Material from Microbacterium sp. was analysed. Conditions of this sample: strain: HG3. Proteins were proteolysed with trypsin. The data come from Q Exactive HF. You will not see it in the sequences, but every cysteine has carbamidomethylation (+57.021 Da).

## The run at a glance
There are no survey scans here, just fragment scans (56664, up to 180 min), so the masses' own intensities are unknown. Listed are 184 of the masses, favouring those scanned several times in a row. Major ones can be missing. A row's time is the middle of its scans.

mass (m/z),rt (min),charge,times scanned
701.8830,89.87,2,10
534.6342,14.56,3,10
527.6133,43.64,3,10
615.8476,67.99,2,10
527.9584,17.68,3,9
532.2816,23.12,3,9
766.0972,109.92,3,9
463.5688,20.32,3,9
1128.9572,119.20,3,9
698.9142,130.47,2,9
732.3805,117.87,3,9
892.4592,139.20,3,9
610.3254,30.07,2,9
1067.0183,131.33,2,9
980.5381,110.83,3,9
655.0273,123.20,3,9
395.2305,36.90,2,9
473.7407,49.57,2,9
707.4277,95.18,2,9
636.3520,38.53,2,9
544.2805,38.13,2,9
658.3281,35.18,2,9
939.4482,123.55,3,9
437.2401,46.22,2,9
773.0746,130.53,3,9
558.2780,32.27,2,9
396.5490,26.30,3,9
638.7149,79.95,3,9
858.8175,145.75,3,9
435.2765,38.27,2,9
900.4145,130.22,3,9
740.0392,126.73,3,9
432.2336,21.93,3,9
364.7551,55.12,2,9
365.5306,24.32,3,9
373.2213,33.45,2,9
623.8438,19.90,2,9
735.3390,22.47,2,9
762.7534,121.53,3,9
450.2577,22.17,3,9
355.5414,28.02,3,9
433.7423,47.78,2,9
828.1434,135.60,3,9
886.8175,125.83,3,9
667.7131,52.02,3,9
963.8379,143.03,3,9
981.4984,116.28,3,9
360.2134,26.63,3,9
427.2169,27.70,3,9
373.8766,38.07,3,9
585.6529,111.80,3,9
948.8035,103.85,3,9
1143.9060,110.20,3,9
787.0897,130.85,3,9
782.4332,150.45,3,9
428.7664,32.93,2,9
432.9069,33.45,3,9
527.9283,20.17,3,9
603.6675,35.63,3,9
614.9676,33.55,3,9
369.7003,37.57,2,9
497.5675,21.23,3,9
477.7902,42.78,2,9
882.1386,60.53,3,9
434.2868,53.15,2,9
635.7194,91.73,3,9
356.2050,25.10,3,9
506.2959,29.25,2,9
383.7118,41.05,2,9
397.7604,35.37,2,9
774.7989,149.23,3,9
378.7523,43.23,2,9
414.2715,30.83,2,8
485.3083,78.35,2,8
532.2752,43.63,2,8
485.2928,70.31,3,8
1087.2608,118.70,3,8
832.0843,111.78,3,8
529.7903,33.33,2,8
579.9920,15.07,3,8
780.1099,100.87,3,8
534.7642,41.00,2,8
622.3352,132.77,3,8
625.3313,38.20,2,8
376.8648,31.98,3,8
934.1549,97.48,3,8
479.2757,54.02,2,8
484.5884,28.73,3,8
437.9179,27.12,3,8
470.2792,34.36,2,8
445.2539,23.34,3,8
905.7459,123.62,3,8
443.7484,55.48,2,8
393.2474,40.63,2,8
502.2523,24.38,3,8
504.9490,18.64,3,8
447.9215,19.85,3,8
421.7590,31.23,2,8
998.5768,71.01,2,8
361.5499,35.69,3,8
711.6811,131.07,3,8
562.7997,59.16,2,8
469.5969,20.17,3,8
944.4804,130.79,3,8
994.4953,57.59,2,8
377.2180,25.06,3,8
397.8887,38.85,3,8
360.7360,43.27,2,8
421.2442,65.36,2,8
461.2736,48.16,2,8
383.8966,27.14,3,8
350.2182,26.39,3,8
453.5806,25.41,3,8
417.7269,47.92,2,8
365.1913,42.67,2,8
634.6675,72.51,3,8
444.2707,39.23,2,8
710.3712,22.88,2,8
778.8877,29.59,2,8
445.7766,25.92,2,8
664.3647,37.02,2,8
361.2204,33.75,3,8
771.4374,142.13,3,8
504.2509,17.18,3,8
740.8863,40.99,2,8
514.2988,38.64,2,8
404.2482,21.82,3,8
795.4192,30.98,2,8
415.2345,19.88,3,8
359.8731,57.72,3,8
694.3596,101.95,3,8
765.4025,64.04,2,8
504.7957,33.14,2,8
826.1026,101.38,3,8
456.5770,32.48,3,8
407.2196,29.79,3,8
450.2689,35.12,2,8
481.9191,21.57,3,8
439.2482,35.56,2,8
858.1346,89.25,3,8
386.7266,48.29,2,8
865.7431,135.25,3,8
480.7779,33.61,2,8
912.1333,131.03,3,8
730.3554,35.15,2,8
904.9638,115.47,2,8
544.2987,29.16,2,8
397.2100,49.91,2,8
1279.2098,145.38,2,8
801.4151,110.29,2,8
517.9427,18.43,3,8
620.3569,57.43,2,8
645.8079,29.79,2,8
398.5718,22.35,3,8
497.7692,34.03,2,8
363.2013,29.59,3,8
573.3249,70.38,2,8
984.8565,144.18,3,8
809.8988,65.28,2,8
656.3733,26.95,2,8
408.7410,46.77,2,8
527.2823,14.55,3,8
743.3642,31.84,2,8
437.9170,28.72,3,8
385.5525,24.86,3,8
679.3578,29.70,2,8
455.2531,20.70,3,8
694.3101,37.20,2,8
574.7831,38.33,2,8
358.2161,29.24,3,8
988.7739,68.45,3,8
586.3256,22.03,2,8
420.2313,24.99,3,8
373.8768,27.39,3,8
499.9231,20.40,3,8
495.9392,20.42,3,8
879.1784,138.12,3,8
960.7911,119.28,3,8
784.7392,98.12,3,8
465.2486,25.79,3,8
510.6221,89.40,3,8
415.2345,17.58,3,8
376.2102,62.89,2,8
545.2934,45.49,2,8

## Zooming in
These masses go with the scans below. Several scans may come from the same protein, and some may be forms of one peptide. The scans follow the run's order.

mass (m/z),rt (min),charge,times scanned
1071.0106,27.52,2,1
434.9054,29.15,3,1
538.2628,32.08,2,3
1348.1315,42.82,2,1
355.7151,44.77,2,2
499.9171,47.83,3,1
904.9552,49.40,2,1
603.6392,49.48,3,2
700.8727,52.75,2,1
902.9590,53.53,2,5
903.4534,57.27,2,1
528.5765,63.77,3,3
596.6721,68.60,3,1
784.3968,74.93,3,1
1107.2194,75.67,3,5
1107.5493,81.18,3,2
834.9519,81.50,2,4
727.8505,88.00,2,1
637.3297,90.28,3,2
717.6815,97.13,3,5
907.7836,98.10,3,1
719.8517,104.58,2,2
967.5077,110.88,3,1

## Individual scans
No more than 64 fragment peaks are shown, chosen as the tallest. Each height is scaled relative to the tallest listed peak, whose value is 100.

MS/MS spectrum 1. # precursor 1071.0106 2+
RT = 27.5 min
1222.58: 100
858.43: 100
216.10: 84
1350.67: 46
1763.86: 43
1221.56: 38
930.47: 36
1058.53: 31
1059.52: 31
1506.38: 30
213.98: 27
Annotation: [(858.43, "y8+"), (1058.53, "y10+"), (1221.56, "y11+"), (216.10, "b2+"), (1059.52, "y10+ iso1")]
Match: TNYPTSQKYEAPAVEETRG (low, 60%); else none of these (low, 40%)

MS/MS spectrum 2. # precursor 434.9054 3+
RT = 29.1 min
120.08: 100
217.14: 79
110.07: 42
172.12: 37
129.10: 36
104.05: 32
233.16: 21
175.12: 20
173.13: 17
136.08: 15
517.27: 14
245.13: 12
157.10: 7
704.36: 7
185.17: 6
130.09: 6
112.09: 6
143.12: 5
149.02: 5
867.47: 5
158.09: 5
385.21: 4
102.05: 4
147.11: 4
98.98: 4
Annotation: no ion series assigned
Match: no confident match

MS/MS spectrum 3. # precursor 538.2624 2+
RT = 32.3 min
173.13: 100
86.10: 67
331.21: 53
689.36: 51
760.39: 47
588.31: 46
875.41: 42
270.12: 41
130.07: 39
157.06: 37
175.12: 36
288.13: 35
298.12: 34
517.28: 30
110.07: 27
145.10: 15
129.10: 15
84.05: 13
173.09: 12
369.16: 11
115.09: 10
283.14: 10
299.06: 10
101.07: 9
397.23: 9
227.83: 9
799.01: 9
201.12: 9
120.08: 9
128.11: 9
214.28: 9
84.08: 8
Annotation: [(175.12, "y1+"), (331.21, "y3+"), (517.28, "y5+"), (588.31, "y6+"), (689.36, "y7+"), (760.39, "y8+"), (298.12, "b2-H2O+"), (369.16, "b3-H2O+"), (288.13, "a2+"), (84.05, "immonium E-H2O")]
Match: EWATAADGVR (high, 99%)

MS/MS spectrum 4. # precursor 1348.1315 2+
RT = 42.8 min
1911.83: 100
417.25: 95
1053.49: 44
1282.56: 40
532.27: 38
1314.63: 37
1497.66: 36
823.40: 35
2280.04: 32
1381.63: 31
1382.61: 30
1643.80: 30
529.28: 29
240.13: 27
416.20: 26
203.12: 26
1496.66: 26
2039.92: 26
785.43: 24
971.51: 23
Annotation: [(417.25, "y4+"), (532.27, "y5+"), (823.40, "y7+"), (1053.49, "y9+"), (1282.56, "y11+"), (1381.63, "y12+"), (1496.66, "y13+"), (2280.04, "y20+"), (416.20, "b4+"), (529.28, "b5+"), (785.43, "b7+"), (971.51, "b9+"), (1314.63, "b12+"), (203.12, "a2+"), (1497.66, "y13+ iso1")]
Match: MVGQLQKGEEVDVNDTEQYDNGVK (fairly high, 90%)
From: Sugar ABC transporter substrate-binding protein (xylF, A0A4Y4BA09, Microbacterium maritypicum)

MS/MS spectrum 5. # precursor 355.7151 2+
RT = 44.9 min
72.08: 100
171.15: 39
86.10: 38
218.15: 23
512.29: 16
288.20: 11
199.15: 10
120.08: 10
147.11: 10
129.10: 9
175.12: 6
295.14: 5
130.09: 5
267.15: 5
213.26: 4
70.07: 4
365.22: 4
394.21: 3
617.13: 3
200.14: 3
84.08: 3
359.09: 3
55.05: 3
Annotation: no ion series assigned
Match: no reliable match

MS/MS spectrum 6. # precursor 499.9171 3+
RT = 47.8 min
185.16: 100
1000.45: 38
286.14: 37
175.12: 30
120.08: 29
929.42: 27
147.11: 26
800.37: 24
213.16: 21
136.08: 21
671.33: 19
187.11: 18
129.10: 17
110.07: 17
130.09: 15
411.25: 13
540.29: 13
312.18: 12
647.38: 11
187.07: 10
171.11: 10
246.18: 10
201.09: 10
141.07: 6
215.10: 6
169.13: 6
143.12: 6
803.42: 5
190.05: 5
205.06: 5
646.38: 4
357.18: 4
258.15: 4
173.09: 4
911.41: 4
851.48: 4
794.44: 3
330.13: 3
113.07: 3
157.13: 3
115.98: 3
Annotation: [(175.12, "y1+"), (312.18, "y2+"), (411.25, "y3+"), (540.29, "y4+"), (671.33, "y5+"), (800.37, "y6+"), (929.42, "y7+"), (1000.45, "y8+"), (213.16, "b2+"), (911.41, "y7-H2O+"), (185.16, "a2+"), (143.12, "int. VA-CO"), (171.11, "int. VA"), (173.09, "int. AE-CO"), (187.07, "int. AD"), (187.11, "int. DV-CO"), (201.09, "int. AE"), (215.10, "int. DV"), (286.14, "int. VAD"), (330.13, "int. AEE"), (357.18, "int. ADVA"), (110.07, "immonium H")]
Match: LVADVAEEMEVHR (high, 99%)

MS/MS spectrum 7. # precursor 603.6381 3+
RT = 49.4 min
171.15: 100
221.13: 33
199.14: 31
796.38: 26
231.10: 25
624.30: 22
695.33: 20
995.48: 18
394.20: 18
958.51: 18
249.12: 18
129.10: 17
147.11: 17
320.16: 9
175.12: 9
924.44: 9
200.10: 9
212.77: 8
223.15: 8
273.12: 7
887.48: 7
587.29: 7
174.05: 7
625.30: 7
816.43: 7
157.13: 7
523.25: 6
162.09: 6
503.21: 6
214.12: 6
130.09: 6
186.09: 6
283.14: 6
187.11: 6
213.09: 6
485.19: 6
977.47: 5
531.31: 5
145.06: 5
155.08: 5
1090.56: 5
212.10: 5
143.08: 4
Annotation: [(147.11, "y1+"), (394.20, "y3+"), (523.25, "y4+"), (624.30, "y5+"), (695.33, "y6+"), (796.38, "y7+"), (924.44, "y8+"), (995.48, "y9+"), (199.14, "b2+"), (129.10, "y1-H2O+"), (130.09, "y1-NH3+"), (320.16, "y2-NH3+"), (977.47, "y9-H2O+"), (1090.56, "y10-H2O+"), (171.15, "a2+"), (145.06, "int. SG"), (186.09, "int. GQ"), (187.11, "int. VS"), (200.10, "int. AQ"), (213.09, "int. TE-H2O"), (231.10, "int. TE"), (273.12, "int. SGQ")]
Match: VVSGQTEIAQTATEGW[Trp->Kynurenin]K (fairly high, 90%)
From: a variant or close relative of Sugar ABC transporter substrate-binding protein (xylF, A0A4Y4BA09, Microbacterium maritypicum)

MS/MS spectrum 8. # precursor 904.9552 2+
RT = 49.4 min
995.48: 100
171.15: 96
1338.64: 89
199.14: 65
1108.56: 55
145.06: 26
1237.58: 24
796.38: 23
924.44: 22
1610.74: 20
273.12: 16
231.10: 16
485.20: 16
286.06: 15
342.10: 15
Annotation: [(796.38, "y7+"), (924.44, "y8+"), (995.48, "y9+"), (1108.56, "y10+"), (1237.58, "y11+"), (1338.64, "y12+"), (1610.74, "y15+"), (199.14, "b2+"), (171.15, "a2+"), (145.06, "int. SG"), (231.10, "int. TE"), (273.12, "int. SGQ")]
Match: VVSGQTEIAQTATEGW[Trp->Kynurenin]K (very low, 35%); else none of these (medium, 65%)
From: a variant or close relative of Sugar ABC transporter substrate-binding protein (xylF, A0A4Y4BA09, Microbacterium maritypicum), if the peptide is right

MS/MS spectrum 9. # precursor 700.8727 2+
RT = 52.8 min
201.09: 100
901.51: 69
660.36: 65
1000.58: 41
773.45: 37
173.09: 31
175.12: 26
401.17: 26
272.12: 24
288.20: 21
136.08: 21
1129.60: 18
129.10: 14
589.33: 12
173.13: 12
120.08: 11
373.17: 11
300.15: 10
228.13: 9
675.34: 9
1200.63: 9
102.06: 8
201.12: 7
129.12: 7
Annotation: [(175.12, "y1+"), (288.20, "y2+"), (589.33, "y5+"), (660.36, "y6+"), (773.45, "y7+"), (901.51, "y8+"), (1000.58, "y9+"), (201.09, "b2+"), (272.12, "b3+"), (401.17, "b4+"), (173.09, "a2+"), (373.17, "a4+"), (228.13, "int. VQ"), (300.15, "int. AEV"), (102.06, "immonium E")]
Match: AEAEVQIATAELR (high, 99%)

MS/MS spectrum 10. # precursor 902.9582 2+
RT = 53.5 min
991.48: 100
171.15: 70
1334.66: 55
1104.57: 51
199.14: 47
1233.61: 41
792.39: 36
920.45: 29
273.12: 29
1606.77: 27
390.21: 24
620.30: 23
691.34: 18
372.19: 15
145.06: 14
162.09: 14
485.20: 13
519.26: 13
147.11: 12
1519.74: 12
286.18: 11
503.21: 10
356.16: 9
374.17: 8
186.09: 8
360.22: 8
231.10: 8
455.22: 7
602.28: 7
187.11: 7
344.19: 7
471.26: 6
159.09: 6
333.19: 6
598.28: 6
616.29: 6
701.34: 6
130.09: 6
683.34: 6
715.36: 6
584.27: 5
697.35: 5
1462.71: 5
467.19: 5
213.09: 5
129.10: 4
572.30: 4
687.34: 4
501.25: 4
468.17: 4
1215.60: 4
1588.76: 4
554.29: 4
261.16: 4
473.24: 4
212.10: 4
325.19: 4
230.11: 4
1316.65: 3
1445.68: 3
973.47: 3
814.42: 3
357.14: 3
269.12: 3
Compared with scan 7, the neutral mass is about 3.99 Da lighter. Recurring here: that scan's b2+ and y1+. Moved by the same mass: that scan's y3+ to 390.21, y4+ to 519.26, y5+ to 620.30, y6+ to 691.34, y7+ to 792.39.
Annotation: [(147.11, "y1+"), (333.19, "y2+"), (390.21, "y3+"), (519.26, "y4+"), (620.30, "y5+"), (691.34, "y6+"), (792.39, "y7+"), (920.45, "y8+"), (991.48, "y9+"), (1104.57, "y10+"), (1233.61, "y11+"), (1334.66, "y12+"), (1462.71, "y13+"), (1519.74, "y14+"), (1606.77, "y15+"), (199.14, "b2+"), (286.18, "b3+"), (471.26, "b5+"), (572.30, "b6+"), (701.34, "b7+"), (814.42, "b8+"), (129.10, "y1-H2O+"), (130.09, "y1-NH3+"), (501.25, "y4-H2O+"), (973.47, "y9-H2O+"), (1215.60, "y11-H2O+"), (1316.65, "y12-H2O+"), (1445.68, "y13-NH3+"), (1588.76, "y15-H2O+"), (325.19, "b4-H2O+"), (554.29, "b6-H2O+"), (683.34, "b7-H2O+"), (171.15, "a2+"), (145.06, "int. SG"), (186.09, "int. GQ"), (187.11, "int. VS"), (212.10, "int. QT-H2O"), (213.09, "int. TE-H2O"), (230.11, "int. QT"), (231.10, "int. TE"), (273.12, "int. SGQ"), (372.19, "int. VSGQ"), (374.17, "int. SGQT"), (159.09, "immonium W")]
Match: VVSGQTEIAQTATEGWK (high, 99%)
From: a variant or close relative of Sugar ABC transporter substrate-binding protein (xylF, A0A4Y4BA09, Microbacterium maritypicum)

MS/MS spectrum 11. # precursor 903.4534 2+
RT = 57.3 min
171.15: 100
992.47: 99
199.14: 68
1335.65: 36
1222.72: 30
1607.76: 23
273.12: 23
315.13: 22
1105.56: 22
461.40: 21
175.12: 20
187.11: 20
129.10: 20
Against scan 10, this peptide measures about 0.99 Da heavier. The peaks in common include scan 10's b2+. Moved by the same mass: that scan's y9+ to 992.47, y10+ to 1105.56, y12+ to 1335.65, y15+ to 1607.76.
Annotation: [(992.47, "y9+"), (1105.56, "y10+"), (1335.65, "y12+"), (1607.76, "y15+"), (199.14, "b2+"), (129.10, "y1-H2O+"), (171.15, "a2+"), (187.11, "int. VS"), (273.12, "int. SGQ")]
Match: VVSGQTEIAQ[Deamidated]TATEGWK (medium, 80%); else none of these (very low, 20%)
From: a variant or close relative of Sugar ABC transporter substrate-binding protein (xylF, A0A4Y4BA09, Microbacterium maritypicum), if the peptide is right

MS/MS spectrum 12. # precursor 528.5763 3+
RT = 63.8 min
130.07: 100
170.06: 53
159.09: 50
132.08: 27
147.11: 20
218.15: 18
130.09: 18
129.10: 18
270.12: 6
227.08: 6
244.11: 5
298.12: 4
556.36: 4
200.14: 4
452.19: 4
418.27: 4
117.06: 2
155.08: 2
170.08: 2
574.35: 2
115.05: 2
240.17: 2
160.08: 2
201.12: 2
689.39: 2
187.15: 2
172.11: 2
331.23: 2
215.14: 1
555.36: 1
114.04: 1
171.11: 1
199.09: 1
Annotation: no ion series assigned
Match: unassigned

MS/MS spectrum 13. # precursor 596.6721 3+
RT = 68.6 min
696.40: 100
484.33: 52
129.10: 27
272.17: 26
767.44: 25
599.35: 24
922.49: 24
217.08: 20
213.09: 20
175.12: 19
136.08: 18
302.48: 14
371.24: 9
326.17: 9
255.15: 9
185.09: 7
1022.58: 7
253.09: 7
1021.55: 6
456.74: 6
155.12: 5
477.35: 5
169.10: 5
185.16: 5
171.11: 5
Annotation: [(175.12, "y1+"), (272.17, "y2+"), (371.24, "y3+"), (484.33, "y4+"), (599.35, "y5+"), (696.40, "y6+"), (767.44, "y7+"), (922.49, "b8+"), (255.15, "y2-NH3+"), (169.10, "int. AP"), (171.11, "int. VA"), (185.09, "int. PD-CO"), (213.09, "int. PD"), (217.08, "int. SE"), (253.09, "int. HD"), (326.17, "int. PDL")]
Match: KLHDLVSEVAPDLVPR (high, 99%)

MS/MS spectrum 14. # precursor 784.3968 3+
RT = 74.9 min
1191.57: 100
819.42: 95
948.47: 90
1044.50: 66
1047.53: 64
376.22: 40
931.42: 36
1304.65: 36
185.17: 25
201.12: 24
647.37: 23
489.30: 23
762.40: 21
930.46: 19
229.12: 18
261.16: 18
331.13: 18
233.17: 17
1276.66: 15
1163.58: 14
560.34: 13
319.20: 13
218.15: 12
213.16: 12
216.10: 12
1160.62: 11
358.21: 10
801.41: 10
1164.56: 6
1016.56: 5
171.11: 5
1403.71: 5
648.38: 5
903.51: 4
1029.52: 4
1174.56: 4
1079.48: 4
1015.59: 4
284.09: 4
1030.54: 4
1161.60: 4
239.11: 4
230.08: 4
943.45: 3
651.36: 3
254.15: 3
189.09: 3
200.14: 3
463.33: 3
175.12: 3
Annotation: [(218.15, "y2+"), (319.20, "y3+"), (376.22, "y4+"), (489.30, "y5+"), (560.34, "y6+"), (647.37, "y7+"), (762.40, "y8+"), (819.42, "y9+"), (948.47, "y10+"), (1047.53, "y11+"), (1160.62, "y12+"), (216.10, "b2+"), (331.13, "b3+"), (931.42, "b8+"), (1044.50, "b9+"), (1191.57, "b10+"), (1304.65, "b11+"), (1403.71, "b12+"), (200.14, "y2-H2O+"), (201.12, "y2-NH3+"), (358.21, "y4-H2O+"), (801.41, "y9-H2O+"), (930.46, "y10-H2O+"), (1029.52, "y11-H2O+"), (1163.58, "a10+"), (1276.66, "a11+"), (171.11, "int. LG"), (185.17, "int. IV-CO"), (213.16, "int. IV"), (229.12, "int. VE"), (230.08, "int. ND"), (233.17, "int. LF-CO"), (261.16, "int. LF")]
Match: TNDVERSELFIVEGDSALGTAK (high, 98%)

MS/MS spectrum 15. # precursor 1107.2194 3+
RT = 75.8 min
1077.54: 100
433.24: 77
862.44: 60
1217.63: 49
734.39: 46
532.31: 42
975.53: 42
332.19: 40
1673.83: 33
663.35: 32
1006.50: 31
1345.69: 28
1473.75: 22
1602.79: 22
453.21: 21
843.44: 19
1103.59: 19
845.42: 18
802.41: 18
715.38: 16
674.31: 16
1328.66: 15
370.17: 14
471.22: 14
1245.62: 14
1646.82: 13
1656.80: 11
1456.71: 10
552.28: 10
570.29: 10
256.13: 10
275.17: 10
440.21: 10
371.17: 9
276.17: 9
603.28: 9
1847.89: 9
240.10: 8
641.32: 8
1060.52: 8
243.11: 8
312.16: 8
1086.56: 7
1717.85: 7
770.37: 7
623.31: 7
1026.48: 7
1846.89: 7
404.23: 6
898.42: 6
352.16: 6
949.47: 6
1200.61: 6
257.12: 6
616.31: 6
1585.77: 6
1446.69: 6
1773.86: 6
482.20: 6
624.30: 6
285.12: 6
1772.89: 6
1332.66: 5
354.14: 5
Annotation: [(275.17, "y3+"), (332.19, "y4+"), (433.24, "y5+"), (532.31, "y6+"), (663.35, "y7+"), (734.39, "y8+"), (862.44, "y9+"), (975.53, "y10+"), (1103.59, "y11+"), (1217.63, "y12+"), (1345.69, "y13+"), (1473.75, "y14+"), (1602.79, "y15+"), (1673.83, "y16+"), (1772.89, "y17+"), (404.23, "b4+"), (616.31, "b6+"), (715.38, "b7+"), (843.44, "b8+"), (1006.50, "b9+"), (1077.54, "b10+"), (1245.62, "b12+"), (623.31, "b12++"), (1332.66, "b13+"), (1446.69, "b14+"), (1646.82, "b16+"), (1717.85, "b17+"), (1846.89, "b18+"), (845.42, "y9-NH3+"), (1086.56, "y11-NH3+"), (1200.61, "y12-NH3+"), (1328.66, "y13-NH3+"), (1456.71, "y14-NH3+"), (1585.77, "y15-NH3+"), (1656.80, "y16-NH3+"), (1060.52, "b10-NH3+"), (243.11, "int. QN"), (256.13, "int. PAS"), (257.12, "int. QQ"), (276.17, "int. FK"), (312.16, "int. PDV"), (370.17, "int. PASN"), (371.17, "int. QQN"), (471.22, "int. PASNT"), (570.29, "int. PASNTV"), (603.28, "int. PDVQY"), (674.31, "int. PDVQYA"), (1847.89, "b18+ iso1")]
Match: AGFKPDVQYAPASNTVAEQQNQIQAMVTGGAK (high, 99%)
From: Sugar ABC transporter substrate-binding protein (xylF, A0A4Y4BA09, Microbacterium maritypicum)

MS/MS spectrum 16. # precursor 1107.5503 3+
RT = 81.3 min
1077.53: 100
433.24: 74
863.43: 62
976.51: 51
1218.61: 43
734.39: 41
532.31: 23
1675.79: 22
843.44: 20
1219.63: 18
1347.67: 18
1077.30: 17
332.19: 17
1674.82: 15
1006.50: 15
Compared with scan 15, the neutral mass is about 0.99 Da heavier. The peaks in common include scan 15's b8+, b9+, b10+, y4+, y5+, y6+ and y8+. Moved by the same mass: scan 15's y9+ to 863.43, y10+ to 976.51, y12+ to 1218.61, y16+ to 1674.82.
Annotation: [(332.19, "y4+"), (433.24, "y5+"), (532.31, "y6+"), (734.39, "y8+"), (863.43, "y9+"), (976.51, "y10+"), (1218.61, "y12+"), (1674.82, "y16+"), (843.44, "b8+"), (1006.50, "b9+"), (1077.53, "b10+")]
Match: AGFKPDVQYAPASNTVAEQQNQIQ[Deamidated]AMVTGGAK (fairly high, 90%)
From: Sugar ABC transporter substrate-binding protein (xylF, A0A4Y4BA09, Microbacterium maritypicum)

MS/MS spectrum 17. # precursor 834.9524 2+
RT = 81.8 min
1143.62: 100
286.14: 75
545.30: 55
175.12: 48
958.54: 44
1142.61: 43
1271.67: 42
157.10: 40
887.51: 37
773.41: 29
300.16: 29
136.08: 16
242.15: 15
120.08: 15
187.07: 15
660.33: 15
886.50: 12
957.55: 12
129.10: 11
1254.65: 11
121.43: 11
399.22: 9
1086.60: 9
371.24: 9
Annotation: [(175.12, "y1+"), (545.30, "y5+"), (660.33, "y6+"), (773.41, "y7+"), (886.50, "y8+"), (957.55, "y9+"), (1142.61, "y11+"), (157.10, "b2+"), (286.14, "b3+"), (399.22, "b4+"), (129.10, "a2+"), (187.07, "int. GQ[Deamidated]"), (242.15, "int. LQ"), (300.16, "int. GQ[Deamidated]L")]
Match: VGQ[Deamidated]LQGQALLDGLAER (fairly high, 90%); else VGQLQGQ[Deamidated]ALLDGLAER (very low, 5%)
From: Sugar ABC transporter substrate-binding protein (xylF, A0A4Y4BA09, Microbacterium maritypicum)

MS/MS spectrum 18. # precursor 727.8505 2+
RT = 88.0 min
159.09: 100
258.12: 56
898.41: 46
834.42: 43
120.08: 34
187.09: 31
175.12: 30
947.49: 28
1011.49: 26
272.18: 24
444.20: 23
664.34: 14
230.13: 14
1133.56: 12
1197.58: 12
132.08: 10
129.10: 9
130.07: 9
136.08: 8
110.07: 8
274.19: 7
Annotation: [(175.12, "y1+"), (274.19, "y2+"), (664.34, "y6+"), (898.41, "y8+"), (1011.49, "y9+"), (1197.58, "y10+"), (258.12, "b2+"), (444.20, "b3+"), (947.49, "y9-CH4SO+"), (1133.56, "y10-CH4SO+"), (230.13, "a2+"), (120.08, "immonium F"), (159.09, "immonium W")]
Match: AWWLSM[Oxidation]GEGFVR (high, 99%)

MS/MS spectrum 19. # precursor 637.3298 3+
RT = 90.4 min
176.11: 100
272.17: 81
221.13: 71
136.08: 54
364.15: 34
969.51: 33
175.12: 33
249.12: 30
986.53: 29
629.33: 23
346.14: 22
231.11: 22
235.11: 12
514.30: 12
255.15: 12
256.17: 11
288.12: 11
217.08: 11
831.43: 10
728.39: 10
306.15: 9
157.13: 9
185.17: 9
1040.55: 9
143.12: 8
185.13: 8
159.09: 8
Annotation: [(175.12, "y1+"), (272.17, "y2+"), (986.53, "y8+"), (831.43, "y15++"), (249.12, "b2+"), (364.15, "b3+"), (255.15, "y2-NH3+"), (969.51, "y8-NH3+"), (231.11, "b2-H2O+"), (346.14, "b3-H2O+"), (221.13, "a2+"), (157.13, "int. AL-CO"), (185.13, "int. AL"), (217.08, "int. TD"), (235.11, "int. AY"), (256.17, "int. AAL"), (288.12, "int. TDA"), (306.15, "int. AYA"), (136.08, "immonium Y"), (159.09, "immonium W")]
Match: FTDAYAALAPWFAGRPR (fairly high, 90%)

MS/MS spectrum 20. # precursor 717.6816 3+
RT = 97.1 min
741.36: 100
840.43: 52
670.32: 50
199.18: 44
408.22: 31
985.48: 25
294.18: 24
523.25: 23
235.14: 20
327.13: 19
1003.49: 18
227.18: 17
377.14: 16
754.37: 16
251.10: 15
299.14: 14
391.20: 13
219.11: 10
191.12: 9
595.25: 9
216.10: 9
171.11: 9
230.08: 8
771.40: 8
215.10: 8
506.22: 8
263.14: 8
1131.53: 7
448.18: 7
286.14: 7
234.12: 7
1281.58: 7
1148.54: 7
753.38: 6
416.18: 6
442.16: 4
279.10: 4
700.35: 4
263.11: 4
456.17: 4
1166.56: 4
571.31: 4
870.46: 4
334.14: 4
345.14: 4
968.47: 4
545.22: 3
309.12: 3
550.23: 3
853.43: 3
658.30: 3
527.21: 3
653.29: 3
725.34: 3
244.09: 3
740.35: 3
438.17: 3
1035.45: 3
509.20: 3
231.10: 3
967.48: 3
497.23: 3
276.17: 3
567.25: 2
Annotation: [(294.18, "y2+"), (408.22, "y3+"), (523.25, "y4+"), (670.32, "y5+"), (741.36, "y6+"), (840.43, "y7+"), (1003.49, "y8+"), (1166.56, "y9+"), (1281.58, "y10+"), (227.18, "b2+"), (571.31, "b5+"), (700.35, "b6+"), (771.40, "b7+"), (870.46, "b8+"), (985.48, "b9+"), (1148.54, "b10+"), (276.17, "y2-H2O+"), (391.20, "y3-NH3+"), (506.22, "y4-NH3+"), (653.29, "y5-NH3+"), (753.38, "b7-H2O+"), (754.37, "b7-NH3+"), (853.43, "b8-NH3+"), (967.48, "b9-H2O+"), (968.47, "b9-NH3+"), (1131.53, "b10-NH3+"), (199.18, "a2+"), (171.11, "int. AV"), (191.12, "int. AF-CO"), (215.10, "int. VD"), (216.10, "int. NT"), (219.11, "int. AF"), (230.08, "int. DN"), (231.10, "int. TE"), (235.14, "int. YV-CO"), (244.09, "int. EN"), (251.10, "int. DY-CO"), (263.11, "int. FD"), (263.14, "int. YV"), (279.10, "int. DY"), (286.14, "int. AVD"), (299.14, "int. YY-CO"), (327.13, "int. YY"), (334.14, "int. AFD"), (345.14, "int. ENT"), (377.14, "int. FDN"), (416.18, "int. NTEA"), (442.16, "int. DYY"), (448.18, "int. AFDN")]
Match: LIENTEAVDYYVAFDNFK (high, 99%)
From: Sugar ABC transporter substrate-binding protein (xylF, A0A4Y4BA09, Microbacterium maritypicum)

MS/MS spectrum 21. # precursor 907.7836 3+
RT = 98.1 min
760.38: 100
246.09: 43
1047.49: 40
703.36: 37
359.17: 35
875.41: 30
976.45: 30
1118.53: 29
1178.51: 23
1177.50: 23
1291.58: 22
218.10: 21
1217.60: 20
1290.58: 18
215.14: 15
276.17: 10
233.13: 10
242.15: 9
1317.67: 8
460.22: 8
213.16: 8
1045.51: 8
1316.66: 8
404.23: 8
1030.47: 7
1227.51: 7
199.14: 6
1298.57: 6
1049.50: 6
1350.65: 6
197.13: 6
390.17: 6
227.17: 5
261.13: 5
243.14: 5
Annotation: [(760.38, "y6+"), (875.41, "y7+"), (227.17, "b2+")]
Match: LIEELEPRLEVICDHDLM[Oxidation]PPMR (very low, 25%); else LIEELEPRLEVICDHDLMPPM[Oxidation]R (very low, 15%); else none of these (low, 60%)
Further peaks fit a co-eluting peptide: NMITGAAQM[Oxidation]DGAILVVAATDGPMAQTR [z=3] - b2+ 246.09, y2+ 276.17, b3+ 359.17, y3+ 404.23, b4+ 460.22, y6+ 703.36, y9+ 976.45, y10+ 1047.49, y11+ 1118.53, b12+ 1177.50, y12+ 1217.60, b13+ 1290.58, y13+ 1316.66

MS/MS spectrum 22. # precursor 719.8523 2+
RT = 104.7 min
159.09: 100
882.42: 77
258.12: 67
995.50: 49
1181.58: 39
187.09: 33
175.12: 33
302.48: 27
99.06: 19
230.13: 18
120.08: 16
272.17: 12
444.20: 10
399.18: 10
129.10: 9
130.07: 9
Relative to scan 18, this peptide measures about 16.00 Da lighter. Recurring here: scan 18's b2+, b3+ and y1+. Moved by the same mass: that scan's y8+ to 882.42, y9+ to 995.50, y10+ to 1181.58.
Annotation: [(175.12, "y1+"), (882.42, "y8+"), (995.50, "y9+"), (1181.58, "y10+"), (258.12, "b2+"), (444.20, "b3+"), (230.13, "a2+"), (120.08, "immonium F"), (159.09, "immonium W")]
Match: AWWLSMGEGFVR (fairly high, 90%)

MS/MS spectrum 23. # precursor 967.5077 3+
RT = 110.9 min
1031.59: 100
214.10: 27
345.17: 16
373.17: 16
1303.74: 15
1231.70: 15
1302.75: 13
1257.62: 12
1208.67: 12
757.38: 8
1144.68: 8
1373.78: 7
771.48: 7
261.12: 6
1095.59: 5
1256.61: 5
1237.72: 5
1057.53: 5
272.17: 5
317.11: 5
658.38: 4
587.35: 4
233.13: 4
Annotation: [(587.35, "y5+"), (658.38, "y6+"), (771.48, "y7+"), (1031.59, "y9+"), (1144.68, "y10+"), (1231.70, "y11+"), (1302.75, "y12+"), (1373.78, "y13+"), (233.13, "int. PY-CO"), (261.12, "int. PY"), (317.11, "int. SDN"), (1303.74, "y12+ iso1")]
Match: ELDGKDGVGQVSDNLAASLPYIAVVVDR (fairly high, 90%)

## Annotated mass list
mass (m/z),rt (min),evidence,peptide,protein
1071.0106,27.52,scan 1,TNYPTSQKYEAPAVEETRG (uncertain),-
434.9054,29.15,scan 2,no label,-
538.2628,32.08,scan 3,EWATAADGVR,-
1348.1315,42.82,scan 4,MVGQLQKGEEVDVNDTEQYDNGVK,xylF
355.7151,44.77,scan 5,no label,-
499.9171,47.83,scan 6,LVADVAEEMEVHR,-
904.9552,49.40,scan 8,VVSGQTEIAQTATEGW[Trp->Kynurenin]K (only a guess),"a variant or close relative of xylF, if the peptide is right"
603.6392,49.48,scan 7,VVSGQTEIAQTATEGW[Trp->Kynurenin]K,a variant or close relative of xylF
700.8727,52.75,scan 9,AEAEVQIATAELR,-
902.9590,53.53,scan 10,VVSGQTEIAQTATEGWK,a variant or close relative of xylF
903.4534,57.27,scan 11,VVSGQTEIAQ[Deamidated]TATEGWK (uncertain),"a variant or close relative of xylF, if the peptide is right"
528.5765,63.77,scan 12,no label,-
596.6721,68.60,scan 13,KLHDLVSEVAPDLVPR,-
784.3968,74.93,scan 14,TNDVERSELFIVEGDSALGTAK,-
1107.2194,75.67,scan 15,AGFKPDVQYAPASNTVAEQQNQIQAMVTGGAK,xylF
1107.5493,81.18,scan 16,AGFKPDVQYAPASNTVAEQQNQIQ[Deamidated]AMVTGGAK,xylF
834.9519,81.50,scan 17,VGQ[Deamidated]LQGQALLDGLAER (site uncertain),xylF
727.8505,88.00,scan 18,AWWLSM[Oxidation]GEGFVR,-
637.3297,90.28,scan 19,FTDAYAALAPWFAGRPR,-
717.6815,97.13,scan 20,LIENTEAVDYYVAFDNFK,xylF
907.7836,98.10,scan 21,LIEELEPRLEVICDHDLM[Oxidation]PPMR (only a guess),-
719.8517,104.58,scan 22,AWWLSMGEGFVR,-
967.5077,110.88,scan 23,ELDGKDGVGQVSDNLAASLPYIAVVVDR,-

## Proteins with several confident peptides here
- Scans 4, 7, 10, 15, 16, 17 and 20: 5 peptides of Sugar ABC transporter substrate-binding protein (xylF, A0A4Y4BA09, Microbacterium maritypicum) or of its close relatives. Scans 8 and 11 may belong here too.